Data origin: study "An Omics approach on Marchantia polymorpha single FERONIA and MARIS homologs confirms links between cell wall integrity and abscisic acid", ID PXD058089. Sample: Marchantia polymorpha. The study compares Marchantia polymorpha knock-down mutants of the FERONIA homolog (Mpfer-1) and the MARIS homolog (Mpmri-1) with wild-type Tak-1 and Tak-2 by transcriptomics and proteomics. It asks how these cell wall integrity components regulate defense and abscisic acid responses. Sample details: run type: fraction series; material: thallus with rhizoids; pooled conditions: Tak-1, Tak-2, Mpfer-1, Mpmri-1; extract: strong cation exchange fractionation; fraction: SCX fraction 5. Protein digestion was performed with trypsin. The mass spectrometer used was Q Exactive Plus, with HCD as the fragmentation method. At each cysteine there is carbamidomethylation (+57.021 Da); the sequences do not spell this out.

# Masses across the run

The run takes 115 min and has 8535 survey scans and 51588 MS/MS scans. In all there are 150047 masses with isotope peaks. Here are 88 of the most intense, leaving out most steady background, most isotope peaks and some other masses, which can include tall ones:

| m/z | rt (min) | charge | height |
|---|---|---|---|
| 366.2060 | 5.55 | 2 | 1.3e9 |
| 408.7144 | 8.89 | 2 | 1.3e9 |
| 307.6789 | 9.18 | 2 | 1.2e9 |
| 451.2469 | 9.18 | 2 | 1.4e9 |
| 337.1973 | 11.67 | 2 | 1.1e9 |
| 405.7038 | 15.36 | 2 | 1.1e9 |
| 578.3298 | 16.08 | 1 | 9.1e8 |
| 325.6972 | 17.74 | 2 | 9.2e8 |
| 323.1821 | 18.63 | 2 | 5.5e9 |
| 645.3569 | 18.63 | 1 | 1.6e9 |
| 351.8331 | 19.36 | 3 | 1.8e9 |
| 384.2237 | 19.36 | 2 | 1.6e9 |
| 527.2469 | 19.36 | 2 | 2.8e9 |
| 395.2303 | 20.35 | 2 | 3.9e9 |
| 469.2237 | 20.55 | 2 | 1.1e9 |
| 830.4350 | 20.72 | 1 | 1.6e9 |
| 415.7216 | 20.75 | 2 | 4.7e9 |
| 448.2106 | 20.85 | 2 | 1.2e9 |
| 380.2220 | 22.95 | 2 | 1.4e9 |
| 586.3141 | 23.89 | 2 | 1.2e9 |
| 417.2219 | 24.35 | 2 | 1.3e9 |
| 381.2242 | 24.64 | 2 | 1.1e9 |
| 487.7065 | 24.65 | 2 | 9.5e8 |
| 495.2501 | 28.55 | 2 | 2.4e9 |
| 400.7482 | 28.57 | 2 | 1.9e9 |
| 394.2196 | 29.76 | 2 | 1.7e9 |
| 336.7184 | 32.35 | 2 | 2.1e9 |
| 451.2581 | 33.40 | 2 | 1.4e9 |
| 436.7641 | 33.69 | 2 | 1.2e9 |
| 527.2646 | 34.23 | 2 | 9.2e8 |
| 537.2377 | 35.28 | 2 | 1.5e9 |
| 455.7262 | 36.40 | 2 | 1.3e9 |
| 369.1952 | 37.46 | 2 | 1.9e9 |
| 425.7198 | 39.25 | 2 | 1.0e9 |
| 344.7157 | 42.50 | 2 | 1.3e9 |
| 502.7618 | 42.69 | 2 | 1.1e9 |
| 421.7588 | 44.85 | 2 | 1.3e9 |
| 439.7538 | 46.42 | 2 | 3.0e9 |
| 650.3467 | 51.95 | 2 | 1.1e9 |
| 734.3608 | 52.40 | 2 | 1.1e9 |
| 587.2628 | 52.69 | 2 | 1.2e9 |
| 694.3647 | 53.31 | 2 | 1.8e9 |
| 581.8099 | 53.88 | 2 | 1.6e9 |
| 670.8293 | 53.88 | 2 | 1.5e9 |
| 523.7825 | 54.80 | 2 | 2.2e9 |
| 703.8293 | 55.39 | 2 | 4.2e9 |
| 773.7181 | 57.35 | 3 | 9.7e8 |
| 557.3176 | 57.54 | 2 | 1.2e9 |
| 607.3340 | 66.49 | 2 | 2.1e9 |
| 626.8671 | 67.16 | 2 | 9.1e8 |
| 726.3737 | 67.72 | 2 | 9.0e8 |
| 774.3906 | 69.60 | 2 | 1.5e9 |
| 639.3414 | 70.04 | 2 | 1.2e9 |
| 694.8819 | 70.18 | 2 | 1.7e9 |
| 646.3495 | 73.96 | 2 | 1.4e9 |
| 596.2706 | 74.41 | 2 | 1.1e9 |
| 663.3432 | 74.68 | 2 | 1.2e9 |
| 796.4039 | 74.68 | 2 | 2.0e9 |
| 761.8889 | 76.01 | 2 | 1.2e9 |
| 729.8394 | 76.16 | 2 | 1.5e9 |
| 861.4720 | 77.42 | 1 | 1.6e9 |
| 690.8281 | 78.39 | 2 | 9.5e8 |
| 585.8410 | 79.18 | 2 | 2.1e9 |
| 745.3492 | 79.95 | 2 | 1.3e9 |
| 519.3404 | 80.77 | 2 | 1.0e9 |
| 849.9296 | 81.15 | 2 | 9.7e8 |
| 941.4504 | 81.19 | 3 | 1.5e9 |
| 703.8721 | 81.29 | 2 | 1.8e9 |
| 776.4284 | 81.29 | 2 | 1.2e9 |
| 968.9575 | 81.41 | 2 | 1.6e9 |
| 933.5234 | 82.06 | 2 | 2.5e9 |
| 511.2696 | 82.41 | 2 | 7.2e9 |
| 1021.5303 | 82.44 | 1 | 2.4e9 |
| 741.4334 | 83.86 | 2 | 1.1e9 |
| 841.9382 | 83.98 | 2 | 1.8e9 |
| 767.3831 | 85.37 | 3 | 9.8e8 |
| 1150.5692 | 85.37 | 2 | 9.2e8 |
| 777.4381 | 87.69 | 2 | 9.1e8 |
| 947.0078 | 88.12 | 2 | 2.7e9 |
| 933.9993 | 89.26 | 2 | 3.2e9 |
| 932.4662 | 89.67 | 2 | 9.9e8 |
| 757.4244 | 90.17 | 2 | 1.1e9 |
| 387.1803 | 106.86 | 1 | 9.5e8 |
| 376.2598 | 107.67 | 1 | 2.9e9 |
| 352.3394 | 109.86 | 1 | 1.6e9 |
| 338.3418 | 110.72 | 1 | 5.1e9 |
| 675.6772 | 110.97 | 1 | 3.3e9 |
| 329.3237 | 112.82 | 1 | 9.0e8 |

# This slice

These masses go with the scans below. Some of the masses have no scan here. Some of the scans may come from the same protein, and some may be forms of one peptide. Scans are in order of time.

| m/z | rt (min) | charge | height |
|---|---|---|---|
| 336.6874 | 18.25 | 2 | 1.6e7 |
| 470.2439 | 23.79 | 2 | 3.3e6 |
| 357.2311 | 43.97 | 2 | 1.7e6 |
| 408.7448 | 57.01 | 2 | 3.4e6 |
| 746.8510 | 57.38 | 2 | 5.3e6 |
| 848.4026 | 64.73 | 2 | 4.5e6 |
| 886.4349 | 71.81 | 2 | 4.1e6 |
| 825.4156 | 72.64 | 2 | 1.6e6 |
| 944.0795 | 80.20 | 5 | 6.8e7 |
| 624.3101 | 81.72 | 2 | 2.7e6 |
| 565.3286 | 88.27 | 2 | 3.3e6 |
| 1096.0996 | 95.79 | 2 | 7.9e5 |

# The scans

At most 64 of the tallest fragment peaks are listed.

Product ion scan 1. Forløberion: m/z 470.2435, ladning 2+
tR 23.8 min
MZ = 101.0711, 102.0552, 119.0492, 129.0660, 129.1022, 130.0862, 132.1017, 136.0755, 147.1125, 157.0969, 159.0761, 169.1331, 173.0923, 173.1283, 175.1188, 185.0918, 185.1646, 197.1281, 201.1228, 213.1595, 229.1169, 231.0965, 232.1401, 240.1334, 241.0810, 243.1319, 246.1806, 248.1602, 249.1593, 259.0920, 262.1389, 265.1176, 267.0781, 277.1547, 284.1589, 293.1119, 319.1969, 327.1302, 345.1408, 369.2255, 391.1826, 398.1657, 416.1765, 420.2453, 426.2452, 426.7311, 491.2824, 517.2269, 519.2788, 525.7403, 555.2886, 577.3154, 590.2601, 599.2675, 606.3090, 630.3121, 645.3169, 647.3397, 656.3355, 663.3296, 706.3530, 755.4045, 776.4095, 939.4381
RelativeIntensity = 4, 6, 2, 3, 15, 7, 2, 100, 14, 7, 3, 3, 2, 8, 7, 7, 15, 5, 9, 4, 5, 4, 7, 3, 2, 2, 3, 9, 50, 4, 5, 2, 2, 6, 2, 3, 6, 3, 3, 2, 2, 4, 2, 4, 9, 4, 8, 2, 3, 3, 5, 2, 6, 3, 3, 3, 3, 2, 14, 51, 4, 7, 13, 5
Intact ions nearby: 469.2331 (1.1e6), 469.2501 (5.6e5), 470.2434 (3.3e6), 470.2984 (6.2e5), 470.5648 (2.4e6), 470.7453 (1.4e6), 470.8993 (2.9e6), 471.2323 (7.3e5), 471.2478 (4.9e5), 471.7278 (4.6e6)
Marked peaks: 147.1125 (y1), 248.1602 (y2), 319.1969 (y3), 420.2453 (y4), 491.2824 (y5), 606.3090 (y6), 663.3296 (y7), 776.4095 (y8), 277.1547 (b2), 129.1022 (y1-H2O), 130.0862 (y1-NH3), 645.3169 (y7-H2O), 249.1593 (a2), 173.0923 (internal AT), 345.1408 (internal GDAT), 136.0755 (Imm-Y)
Best candidate: YLGDATATK 0.99
From: ABC transporter domain-containing protein (AXG93_2376s1070, A0A176VC15)

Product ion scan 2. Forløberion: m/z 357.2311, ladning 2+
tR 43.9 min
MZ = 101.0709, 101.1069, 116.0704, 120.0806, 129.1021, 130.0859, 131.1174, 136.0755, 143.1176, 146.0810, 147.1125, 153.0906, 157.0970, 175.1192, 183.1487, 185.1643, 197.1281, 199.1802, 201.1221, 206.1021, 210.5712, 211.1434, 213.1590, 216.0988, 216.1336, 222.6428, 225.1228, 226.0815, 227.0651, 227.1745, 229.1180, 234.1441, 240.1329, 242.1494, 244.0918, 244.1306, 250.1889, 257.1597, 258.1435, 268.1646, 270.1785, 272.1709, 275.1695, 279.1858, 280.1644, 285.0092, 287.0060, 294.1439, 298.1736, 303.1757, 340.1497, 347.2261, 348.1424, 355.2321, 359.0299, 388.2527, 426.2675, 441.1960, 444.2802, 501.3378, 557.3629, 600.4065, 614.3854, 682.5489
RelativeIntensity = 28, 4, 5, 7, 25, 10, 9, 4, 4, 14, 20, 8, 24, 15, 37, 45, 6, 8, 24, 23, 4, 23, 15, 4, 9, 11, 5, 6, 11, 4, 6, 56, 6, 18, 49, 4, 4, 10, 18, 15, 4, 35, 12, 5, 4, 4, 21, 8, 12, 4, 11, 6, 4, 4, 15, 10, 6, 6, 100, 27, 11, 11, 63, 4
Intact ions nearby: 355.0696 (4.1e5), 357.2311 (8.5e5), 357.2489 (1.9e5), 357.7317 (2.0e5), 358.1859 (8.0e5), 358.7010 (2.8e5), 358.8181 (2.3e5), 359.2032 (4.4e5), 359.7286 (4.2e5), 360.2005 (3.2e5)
Marked peaks: 147.1125 (y1), 234.1441 (y2), 347.2261 (y3), 444.2802 (y4), 222.6428 (y4++), 557.3629 (y5), 279.1858 (y5++), 614.3854 (y6), 157.0970 (b2), 270.1785 (b3), 130.0859 (y1-NH3), 216.1336 (y2-H2O), 426.2675 (y4-H2O), 129.1021 (a2), 268.1646 (internal GLP), 280.1644 (internal PIS-H2O), 298.1736 (internal PIS), 101.1069 (Imm-K)
Best candidate: VGLPISK 0.99
From: Uncharacterized protein (AXG93_2675s1350, A0A176VQX4)

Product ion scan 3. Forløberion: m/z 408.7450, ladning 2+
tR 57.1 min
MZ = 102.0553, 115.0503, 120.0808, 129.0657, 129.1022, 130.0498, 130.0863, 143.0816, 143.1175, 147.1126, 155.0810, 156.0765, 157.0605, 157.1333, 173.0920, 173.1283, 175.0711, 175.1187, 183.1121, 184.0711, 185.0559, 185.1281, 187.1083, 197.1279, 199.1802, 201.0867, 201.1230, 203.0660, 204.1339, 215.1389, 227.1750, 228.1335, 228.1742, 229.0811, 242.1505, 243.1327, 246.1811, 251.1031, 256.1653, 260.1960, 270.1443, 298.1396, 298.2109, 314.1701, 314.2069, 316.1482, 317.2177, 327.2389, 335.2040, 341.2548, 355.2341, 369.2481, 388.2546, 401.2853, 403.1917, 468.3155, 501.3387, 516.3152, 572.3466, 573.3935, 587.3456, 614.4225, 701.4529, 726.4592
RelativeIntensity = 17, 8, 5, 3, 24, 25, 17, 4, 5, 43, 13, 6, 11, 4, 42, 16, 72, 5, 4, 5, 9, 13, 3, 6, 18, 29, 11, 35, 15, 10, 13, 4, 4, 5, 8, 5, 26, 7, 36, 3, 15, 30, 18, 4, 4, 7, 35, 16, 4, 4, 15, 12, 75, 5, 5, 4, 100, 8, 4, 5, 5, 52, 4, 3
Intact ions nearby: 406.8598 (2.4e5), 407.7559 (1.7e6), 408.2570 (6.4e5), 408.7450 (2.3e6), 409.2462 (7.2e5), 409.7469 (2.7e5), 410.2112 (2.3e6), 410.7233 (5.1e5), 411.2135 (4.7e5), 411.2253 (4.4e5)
Marked peaks: 147.1126 (y1), 246.1811 (y2), 317.2177 (y3), 388.2546 (y4), 501.3387 (y5), 614.4225 (y6), 701.4529 (y7), 203.0660 (b2), 316.1482 (b3), 129.1022 (y1-H2O), 130.0863 (y1-NH3), 185.0559 (b2-H2O), 298.1396 (b3-H2O), 175.0711 (a2), 143.0816 (internal AA), 157.1333 (internal LA-CO), 173.1283 (internal SL-CO), 183.1121 (internal SL-H2O), 185.1281 (internal LA), 199.1802 (internal LL-CO), 201.1230 (internal SL), 227.1750 (internal LL), 242.1505 (internal AAV), 256.1653 (internal LAA), 298.2109 (internal LLA), 314.2069 (internal SLL), 355.2341 (internal LAAV), 369.2481 (internal LLAA)
Best candidate: DSLLAAVK 0.99
From: J domain-containing protein (AXG93_285s1490, A0A176VRN1)

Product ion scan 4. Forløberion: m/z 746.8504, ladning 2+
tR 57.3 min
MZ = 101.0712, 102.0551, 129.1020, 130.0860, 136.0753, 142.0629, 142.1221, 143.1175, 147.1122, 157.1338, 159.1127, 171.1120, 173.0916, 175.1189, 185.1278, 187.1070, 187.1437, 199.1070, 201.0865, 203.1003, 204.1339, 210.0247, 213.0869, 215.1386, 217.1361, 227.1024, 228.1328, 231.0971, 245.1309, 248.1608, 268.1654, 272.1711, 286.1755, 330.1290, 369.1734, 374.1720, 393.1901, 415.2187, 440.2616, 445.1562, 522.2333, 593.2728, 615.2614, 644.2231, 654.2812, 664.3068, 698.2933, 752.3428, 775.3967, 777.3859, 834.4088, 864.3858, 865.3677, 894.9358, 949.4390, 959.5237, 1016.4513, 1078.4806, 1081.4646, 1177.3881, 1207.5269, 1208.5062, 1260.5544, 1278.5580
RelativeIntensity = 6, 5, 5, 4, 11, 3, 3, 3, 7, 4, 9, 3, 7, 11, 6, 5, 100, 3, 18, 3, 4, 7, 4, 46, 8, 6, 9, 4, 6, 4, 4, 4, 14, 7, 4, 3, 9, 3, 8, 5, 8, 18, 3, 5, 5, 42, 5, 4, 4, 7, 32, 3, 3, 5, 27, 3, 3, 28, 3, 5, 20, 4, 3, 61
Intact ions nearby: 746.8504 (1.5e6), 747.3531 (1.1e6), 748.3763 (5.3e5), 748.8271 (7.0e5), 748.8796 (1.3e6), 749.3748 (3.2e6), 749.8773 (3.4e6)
Marked peaks: 175.1189 (y1), 393.1901 (y3), 522.2333 (y4), 593.2728 (y5), 664.3068 (y6), 777.3859 (y7), 834.4088 (y8), 949.4390 (y9), 1078.4806 (y10), 1207.5269 (y11), 1278.5580 (y12), 215.1386 (b2), 286.1755 (b3), 415.2187 (b4), 1260.5544 (y12-H2O), 268.1654 (b3-H2O), 698.2933 (b7-H2O), 187.1437 (a2), 143.1175 (internal GI-CO), 157.1338 (internal IA-CO), 171.1120 (internal GI), 173.0916 (internal AE-CO), 185.1278 (internal IA), 201.0865 (internal AE), 330.1290 (internal AEE), 445.1562 (internal AEED), 102.0551 (Imm-E)
Best candidate: TIAEEDGIAAESMR 0.99
From: J domain-containing protein (AXG93_285s1490, A0A176VRN1)

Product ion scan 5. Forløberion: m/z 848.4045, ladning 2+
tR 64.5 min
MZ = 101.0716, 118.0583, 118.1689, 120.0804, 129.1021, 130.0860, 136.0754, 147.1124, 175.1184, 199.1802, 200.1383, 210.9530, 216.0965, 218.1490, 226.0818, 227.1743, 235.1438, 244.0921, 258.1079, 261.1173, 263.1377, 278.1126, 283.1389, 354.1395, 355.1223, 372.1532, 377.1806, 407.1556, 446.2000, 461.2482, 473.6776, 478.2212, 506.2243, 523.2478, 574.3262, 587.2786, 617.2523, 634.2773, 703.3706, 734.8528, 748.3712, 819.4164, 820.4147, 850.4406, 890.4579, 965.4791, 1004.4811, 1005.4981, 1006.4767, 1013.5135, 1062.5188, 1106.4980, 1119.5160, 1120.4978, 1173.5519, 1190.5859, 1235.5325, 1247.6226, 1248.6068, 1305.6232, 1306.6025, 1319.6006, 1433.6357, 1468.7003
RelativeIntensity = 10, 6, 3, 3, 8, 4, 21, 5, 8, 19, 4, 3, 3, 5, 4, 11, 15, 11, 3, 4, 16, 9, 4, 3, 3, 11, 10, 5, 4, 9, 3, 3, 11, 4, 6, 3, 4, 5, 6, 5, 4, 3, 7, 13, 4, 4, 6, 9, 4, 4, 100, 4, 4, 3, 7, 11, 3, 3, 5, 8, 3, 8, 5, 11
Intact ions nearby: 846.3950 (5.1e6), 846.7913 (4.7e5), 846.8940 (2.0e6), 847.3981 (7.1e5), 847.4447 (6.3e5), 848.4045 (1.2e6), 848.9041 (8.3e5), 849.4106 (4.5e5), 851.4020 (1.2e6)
Marked peaks: 175.1184 (y1), 461.2482 (y4), 574.3262 (y5), 703.3706 (y6), 850.4406 (y7), 965.4791 (y8), 1062.5188 (y9), 1190.5859 (y10), 1319.6006 (y11), 263.1377 (b2), 377.1806 (b3), 506.2243 (b4), 634.2773 (b5), 523.2478 (y9-NH3++), 1173.5519 (y10-NH3), 587.2786 (y10-NH3++), 617.2523 (b5-NH3), 1433.6357 (b12-NH3), 235.1438 (a2), 216.0965 (internal SQ), 226.0818 (internal NE-H2O), 244.0921 (internal NE), 258.1079 (internal EQ), 278.1126 (internal YN), 354.1395 (internal NEQ-H2O), 372.1532 (internal NEQ), 407.1556 (internal YNE), 101.0716 (Imm-Q), 120.0804 (Imm-F), 136.0754 (Imm-Y)
Best candidate: VYNEQPDFEISQAR 0.99
From: J domain-containing protein (AXG93_285s1490, A0A176VRN1)

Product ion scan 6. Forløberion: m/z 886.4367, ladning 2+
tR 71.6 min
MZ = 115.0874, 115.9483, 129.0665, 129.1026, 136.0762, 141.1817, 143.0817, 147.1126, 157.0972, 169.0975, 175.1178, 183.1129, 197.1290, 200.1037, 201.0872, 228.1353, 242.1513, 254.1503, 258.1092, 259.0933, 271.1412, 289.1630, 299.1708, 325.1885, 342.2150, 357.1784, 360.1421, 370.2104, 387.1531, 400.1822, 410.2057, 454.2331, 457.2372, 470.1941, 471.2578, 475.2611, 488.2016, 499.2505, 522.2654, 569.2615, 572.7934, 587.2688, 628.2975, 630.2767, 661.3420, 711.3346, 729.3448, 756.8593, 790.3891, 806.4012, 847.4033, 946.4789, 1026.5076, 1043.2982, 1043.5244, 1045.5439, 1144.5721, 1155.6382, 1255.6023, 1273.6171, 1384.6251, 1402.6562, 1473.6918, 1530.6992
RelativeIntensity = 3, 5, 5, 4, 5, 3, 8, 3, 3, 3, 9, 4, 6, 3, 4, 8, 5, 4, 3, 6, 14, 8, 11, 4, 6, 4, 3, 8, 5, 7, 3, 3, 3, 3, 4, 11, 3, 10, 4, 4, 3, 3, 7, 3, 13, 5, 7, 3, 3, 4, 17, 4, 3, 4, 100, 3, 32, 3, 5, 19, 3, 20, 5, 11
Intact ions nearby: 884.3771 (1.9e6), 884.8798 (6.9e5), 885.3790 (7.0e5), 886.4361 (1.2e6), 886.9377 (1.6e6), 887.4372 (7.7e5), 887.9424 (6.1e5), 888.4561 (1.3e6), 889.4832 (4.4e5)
Marked peaks: 175.1178 (y1), 289.1630 (y2), 475.2611 (y4), 661.3420 (y5), 790.3891 (y6), 847.4033 (y7), 946.4789 (y8), 1043.5244 (y9), 522.2654 (y9++), 1144.5721 (y10), 572.7934 (y10++), 1273.6171 (y11), 1402.6562 (y12), 1473.6918 (y13), 1530.6992 (y14), 143.0817 (b2), 242.1513 (b3), 299.1708 (b4), 370.2104 (b5), 499.2505 (b6), 628.2975 (b7), 729.3448 (b8), 1384.6251 (b14), 1026.5076 (y9-NH3), 1255.6023 (y11-H2O), 756.8593 (y14-H2O++), 806.4012 (y15-H2O++), 711.3346 (b8-H2O), 115.0874 (a2), 342.2150 (a5), 471.2578 (a6), 129.0665 (internal GA), 129.1026 (internal VG-CO), 157.0972 (internal VG), 197.1290 (internal PV), 201.0872 (internal AE), 228.1353 (internal AVG), 254.1503 (internal PVG), 258.1092 (internal GAE), 259.0933 (internal EE), 357.1784 (internal VGAE), 360.1421 (internal EET), 387.1531 (internal GAEE)
Best candidate: AAVGAEETPVGEWSVNR 0.99
From: J domain-containing protein (AXG93_285s1490, A0A176VRN1)

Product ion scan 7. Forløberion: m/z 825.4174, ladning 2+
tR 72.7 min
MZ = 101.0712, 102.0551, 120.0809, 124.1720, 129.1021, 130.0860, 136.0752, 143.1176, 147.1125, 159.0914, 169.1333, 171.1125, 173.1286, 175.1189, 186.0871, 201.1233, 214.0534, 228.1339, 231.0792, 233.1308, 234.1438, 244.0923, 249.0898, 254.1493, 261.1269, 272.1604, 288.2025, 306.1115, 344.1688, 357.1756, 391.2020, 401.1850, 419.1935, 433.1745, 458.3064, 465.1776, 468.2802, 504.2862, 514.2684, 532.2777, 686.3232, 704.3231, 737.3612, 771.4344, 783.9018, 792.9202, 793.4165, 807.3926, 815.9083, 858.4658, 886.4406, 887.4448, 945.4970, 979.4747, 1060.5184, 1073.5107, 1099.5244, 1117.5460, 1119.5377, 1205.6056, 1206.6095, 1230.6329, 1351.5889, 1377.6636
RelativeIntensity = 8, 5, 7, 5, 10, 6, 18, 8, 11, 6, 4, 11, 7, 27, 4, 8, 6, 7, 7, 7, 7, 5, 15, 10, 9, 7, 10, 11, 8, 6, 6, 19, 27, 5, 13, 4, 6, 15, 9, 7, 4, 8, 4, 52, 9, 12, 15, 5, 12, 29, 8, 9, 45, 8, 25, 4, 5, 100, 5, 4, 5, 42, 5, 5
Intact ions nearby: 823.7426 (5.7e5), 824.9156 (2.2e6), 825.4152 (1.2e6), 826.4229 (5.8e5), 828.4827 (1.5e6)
Marked peaks: 175.1189 (y1), 288.2025 (y2), 458.3064 (y4), 771.4344 (y7), 858.4658 (y8), 945.4970 (y9), 1060.5184 (y10), 1117.5460 (y11), 1230.6329 (y12), 1377.6636 (y13), 171.1125 (b2), 272.1604 (b3), 419.1935 (b4), 532.2777 (b5), 704.3231 (b7), 1099.5244 (y11-H2O), 254.1493 (b3-H2O), 401.1850 (b4-H2O), 468.2802 (b5-CH4SO), 514.2684 (b5-H2O), 686.3232 (b7-H2O), 143.1176 (a2), 391.2020 (a4), 504.2862 (a5), 815.9083 (p-H2O++), 231.0792 (internal TM(+15.99)-H2O), 233.1308 (internal M(+15.99)L-CO), 249.0898 (internal TM(+15.99)), 261.1269 (internal M(+15.99)L), 306.1115 (internal GTM(+15.99)), 433.1745 (internal M(+15.99)LGD), 102.0551 (Imm-E)
Best candidate: LGTM(+15.99)LGDSSPSEGLLR at M+1 0.99
From: J domain-containing protein (AXG93_285s1490, A0A176VRN1)

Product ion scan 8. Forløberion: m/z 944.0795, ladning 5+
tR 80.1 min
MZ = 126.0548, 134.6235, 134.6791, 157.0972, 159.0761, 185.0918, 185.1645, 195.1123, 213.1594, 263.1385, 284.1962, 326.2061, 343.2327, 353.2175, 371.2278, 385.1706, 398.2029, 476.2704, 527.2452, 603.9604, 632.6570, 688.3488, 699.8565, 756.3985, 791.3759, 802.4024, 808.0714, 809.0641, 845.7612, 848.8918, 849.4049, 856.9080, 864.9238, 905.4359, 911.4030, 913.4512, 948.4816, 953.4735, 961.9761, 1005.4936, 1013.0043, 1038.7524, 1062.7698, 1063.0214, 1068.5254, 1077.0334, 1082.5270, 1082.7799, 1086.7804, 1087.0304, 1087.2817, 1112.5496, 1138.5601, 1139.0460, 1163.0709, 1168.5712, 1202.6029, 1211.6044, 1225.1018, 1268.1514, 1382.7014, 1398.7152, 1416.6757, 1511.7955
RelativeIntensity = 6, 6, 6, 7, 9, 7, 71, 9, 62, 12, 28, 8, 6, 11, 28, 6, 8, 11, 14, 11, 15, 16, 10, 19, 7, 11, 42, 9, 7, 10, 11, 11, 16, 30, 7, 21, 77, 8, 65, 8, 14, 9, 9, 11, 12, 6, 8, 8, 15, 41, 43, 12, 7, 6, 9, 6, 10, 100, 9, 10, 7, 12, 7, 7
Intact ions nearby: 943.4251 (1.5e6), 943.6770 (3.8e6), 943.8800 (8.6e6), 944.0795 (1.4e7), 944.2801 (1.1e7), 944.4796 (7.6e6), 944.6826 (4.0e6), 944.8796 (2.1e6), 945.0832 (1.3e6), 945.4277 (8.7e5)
Marked peaks: 476.2704 (y4), 688.3488 (y6), 1398.7152 (y12), 699.8565 (y12++), 1511.7955 (y13), 756.3985 (y13++), 948.4816 (y17++), 632.6570 (y17+++), 1013.0043 (y18++), 1077.0334 (y19++), 1112.5496 (y20++), 1163.0709 (y21++), 1211.6044 (y22++), 808.0714 (y22+++), 1268.1514 (y23++), 845.7612 (y23+++), 213.1594 (b2), 284.1962 (b3), 371.2278 (b4), 1068.5254 (b30+++), 1138.5601 (b32+++), 913.4512 (y8-NH3), 1202.6029 (y22-H2O++), 353.2175 (b4-H2O), 185.1645 (a2), 343.2327 (a4), 157.0972 (internal SP-CO), 159.0761 (internal AS), 185.0918 (internal SP), 195.1123 (internal PP), 385.1706 (internal PTAD), 398.2029 (internal PTAQ), 527.2452 (internal PTAQE)
Best candidate: VIASPPPPPEQHDEKETVDILPTAQEPTADLPQDKELPDTLDK at M+2 0.90

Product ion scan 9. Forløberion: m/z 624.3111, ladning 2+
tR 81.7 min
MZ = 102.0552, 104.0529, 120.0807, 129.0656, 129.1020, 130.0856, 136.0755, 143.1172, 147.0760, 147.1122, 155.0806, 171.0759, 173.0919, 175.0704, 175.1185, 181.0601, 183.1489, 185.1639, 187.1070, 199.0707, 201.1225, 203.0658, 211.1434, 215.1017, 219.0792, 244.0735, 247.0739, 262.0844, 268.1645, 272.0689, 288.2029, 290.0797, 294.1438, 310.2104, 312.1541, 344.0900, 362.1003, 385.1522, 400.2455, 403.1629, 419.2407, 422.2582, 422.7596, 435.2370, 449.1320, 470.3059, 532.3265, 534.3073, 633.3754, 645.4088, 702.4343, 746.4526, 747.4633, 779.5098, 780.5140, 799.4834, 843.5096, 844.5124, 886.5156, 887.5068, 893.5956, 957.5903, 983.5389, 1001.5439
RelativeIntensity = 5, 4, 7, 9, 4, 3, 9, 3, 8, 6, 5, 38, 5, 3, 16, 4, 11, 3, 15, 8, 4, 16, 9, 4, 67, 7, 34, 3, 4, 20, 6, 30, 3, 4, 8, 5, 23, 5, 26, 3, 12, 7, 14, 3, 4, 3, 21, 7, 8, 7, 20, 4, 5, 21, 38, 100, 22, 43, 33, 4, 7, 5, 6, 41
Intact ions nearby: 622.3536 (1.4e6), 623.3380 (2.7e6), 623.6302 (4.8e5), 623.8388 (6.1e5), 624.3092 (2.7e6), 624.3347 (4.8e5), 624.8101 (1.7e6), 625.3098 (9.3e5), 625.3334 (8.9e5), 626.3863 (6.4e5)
Marked peaks: 175.1185 (y1), 288.2029 (y2), 419.2407 (y3), 532.3265 (y4), 645.4088 (y5), 702.4343 (y6), 799.4834 (y7), 400.2455 (y7++), 886.5156 (y8), 1001.5439 (y9), 247.0739 (b2), 362.1003 (b3), 449.1320 (b4), 983.5389 (y9-H2O), 344.0900 (b3-H2O), 219.0792 (a2), 155.0806 (internal PG), 175.0704 (internal DS-CO), 203.0658 (internal DS), 268.1645 (internal PGI), 104.0529 (Imm-M)
Best candidate: DMDSPGIIMLR 0.99
From: J domain-containing protein (AXG93_285s1490, A0A176VRN1)
Apparently also in the isolation window: ECLPLVVM(+15.99)LR/2 at m/z 623.34, with 290.0797 (b2), 403.1629 (b3), 435.2370 (y3), 534.3073 (y4), 633.3754 (y5), 746.4526 (y6), 843.5096 (y7)

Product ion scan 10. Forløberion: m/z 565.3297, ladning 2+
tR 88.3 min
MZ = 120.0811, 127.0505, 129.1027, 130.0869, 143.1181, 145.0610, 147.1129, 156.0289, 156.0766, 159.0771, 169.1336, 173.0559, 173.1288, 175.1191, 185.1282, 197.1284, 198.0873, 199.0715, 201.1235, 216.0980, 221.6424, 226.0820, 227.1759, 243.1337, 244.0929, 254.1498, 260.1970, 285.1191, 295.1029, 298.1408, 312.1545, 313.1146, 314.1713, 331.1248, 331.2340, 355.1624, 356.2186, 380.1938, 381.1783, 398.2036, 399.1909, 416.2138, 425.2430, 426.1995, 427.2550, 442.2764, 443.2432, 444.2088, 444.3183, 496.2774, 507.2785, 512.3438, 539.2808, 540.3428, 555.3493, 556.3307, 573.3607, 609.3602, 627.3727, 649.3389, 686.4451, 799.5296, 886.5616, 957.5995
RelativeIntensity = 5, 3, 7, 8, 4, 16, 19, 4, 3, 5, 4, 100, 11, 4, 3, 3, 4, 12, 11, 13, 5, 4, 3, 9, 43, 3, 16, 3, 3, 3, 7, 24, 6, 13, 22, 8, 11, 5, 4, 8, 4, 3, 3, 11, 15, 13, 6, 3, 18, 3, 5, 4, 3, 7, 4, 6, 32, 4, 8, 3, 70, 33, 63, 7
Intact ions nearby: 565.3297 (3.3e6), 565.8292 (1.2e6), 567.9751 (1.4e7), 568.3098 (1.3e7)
Marked peaks: 147.1129 (y1), 260.1970 (y2), 331.2340 (y3), 444.3183 (y4), 573.3607 (y5), 686.4451 (y6), 799.5296 (y7), 886.5616 (y8), 957.5995 (y9), 173.0559 (b2), 244.0929 (b3), 331.1248 (b4), 444.2088 (b5), 129.1027 (y1-H2O), 130.0869 (y1-NH3), 555.3493 (y5-H2O), 226.0820 (b3-H2O), 313.1146 (b4-H2O), 426.1995 (b5-H2O), 539.2808 (b6-H2O), 145.0610 (a2), 216.0980 (a3), 416.2138 (a5), 159.0771 (internal AS), 173.1288 (internal SL-CO), 185.1282 (internal IA), 201.1235 (internal SL), 227.1759 (internal LL), 243.1337 (internal LE), 314.1713 (internal EIA), 356.2186 (internal LLE), 427.2550 (internal LEIA)
Best candidate: DGASLLEIALK 0.99
From: Uncharacterized protein (AXG93_2675s1350, A0A176VQX4)

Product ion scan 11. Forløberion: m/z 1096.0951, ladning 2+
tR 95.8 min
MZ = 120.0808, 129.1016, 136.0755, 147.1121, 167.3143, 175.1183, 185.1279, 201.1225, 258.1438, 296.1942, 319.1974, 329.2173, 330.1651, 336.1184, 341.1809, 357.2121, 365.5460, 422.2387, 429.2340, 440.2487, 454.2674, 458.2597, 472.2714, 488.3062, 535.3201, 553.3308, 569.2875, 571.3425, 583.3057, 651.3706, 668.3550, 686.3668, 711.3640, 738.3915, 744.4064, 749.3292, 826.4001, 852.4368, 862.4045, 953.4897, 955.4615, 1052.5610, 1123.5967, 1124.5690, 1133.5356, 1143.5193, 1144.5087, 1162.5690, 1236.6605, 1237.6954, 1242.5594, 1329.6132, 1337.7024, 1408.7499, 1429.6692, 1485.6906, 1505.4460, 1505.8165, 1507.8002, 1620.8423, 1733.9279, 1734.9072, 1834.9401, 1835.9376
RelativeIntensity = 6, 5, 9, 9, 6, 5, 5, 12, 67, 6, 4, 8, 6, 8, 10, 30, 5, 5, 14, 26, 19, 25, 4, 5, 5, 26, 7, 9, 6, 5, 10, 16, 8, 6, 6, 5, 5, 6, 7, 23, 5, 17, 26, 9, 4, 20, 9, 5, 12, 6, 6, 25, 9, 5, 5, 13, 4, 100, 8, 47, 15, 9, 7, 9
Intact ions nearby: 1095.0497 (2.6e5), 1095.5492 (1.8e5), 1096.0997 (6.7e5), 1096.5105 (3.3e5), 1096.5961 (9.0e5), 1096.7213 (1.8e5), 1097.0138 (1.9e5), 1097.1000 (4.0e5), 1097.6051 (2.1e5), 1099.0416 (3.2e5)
Marked peaks: 147.1121 (y1), 488.3062 (y4), 651.3706 (y5), 852.4368 (y7), 953.4897 (y8), 1052.5610 (y9), 1123.5967 (y10), 1505.8165 (y14), 1620.8423 (y15), 1733.9279 (y16), 258.1438 (b3), 357.2121 (b4), 458.2597 (b5), 571.3425 (b6), 686.3668 (b7), 129.1016 (y1-H2O), 744.4064 (y14-H2O++), 440.2487 (b5-H2O), 553.3308 (b6-H2O), 668.3550 (b7-H2O), 329.2173 (a4), 185.1279 (internal LA), 201.1225 (internal VT), 330.1651 (internal TLD), 429.2340 (internal VTLD), 454.2674 (internal PATLA), 136.0755 (Imm-Y)
Best candidate: SGIVTLDPATLAVTNSYDLLK 0.99
From: J domain-containing protein (AXG93_285s1490, A0A176VRN1)

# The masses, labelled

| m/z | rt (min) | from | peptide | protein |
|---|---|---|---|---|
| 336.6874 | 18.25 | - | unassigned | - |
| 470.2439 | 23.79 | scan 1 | YLGDATATK | ABC transporter domain-containing protein (A0A176VC15) |
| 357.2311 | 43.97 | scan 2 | VGLPISK | Uncharacterized protein (A0A176VQX4) |
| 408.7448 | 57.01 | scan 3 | DSLLAAVK | J domain-containing protein (A0A176VRN1) |
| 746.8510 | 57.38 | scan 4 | TIAEEDGIAAESMR | J domain-containing protein (A0A176VRN1) |
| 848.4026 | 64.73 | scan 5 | VYNEQPDFEISQAR | J domain-containing protein (A0A176VRN1) |
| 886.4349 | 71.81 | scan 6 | AAVGAEETPVGEWSVNR | J domain-containing protein (A0A176VRN1) |
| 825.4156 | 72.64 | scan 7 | LGTM(+15.99)LGDSSPSEGLLR at M+1 | J domain-containing protein (A0A176VRN1) |
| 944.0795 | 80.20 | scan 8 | VIASPPPPPEQHDEKETVDILPTAQEPTADLPQDKELPDTLDK at M+2 | - |
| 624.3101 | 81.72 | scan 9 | DMDSPGIIMLR | J domain-containing protein (A0A176VRN1) |
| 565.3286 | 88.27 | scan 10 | DGASLLEIALK | Uncharacterized protein (A0A176VQX4) |
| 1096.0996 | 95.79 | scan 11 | SGIVTLDPATLAVTNSYDLLK | J domain-containing protein (A0A176VRN1) |

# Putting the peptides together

- Scans 2 and 10: 2 peptides of Uncharacterized protein (AXG93_2675s1350, A0A176VQX4). These scans cover residues 156-162 and 300-310 of its 342 residues.
- Scans 3, 4, 5, 6, 7, 9 and 11: 7 peptides of J domain-containing protein (AXG93_285s1490, A0A176VRN1). These scans cover residues 50-70, 264-274, 347-363, 454-461, 761-774, 1937-1952 and 2016-2029 of its 2677 residues.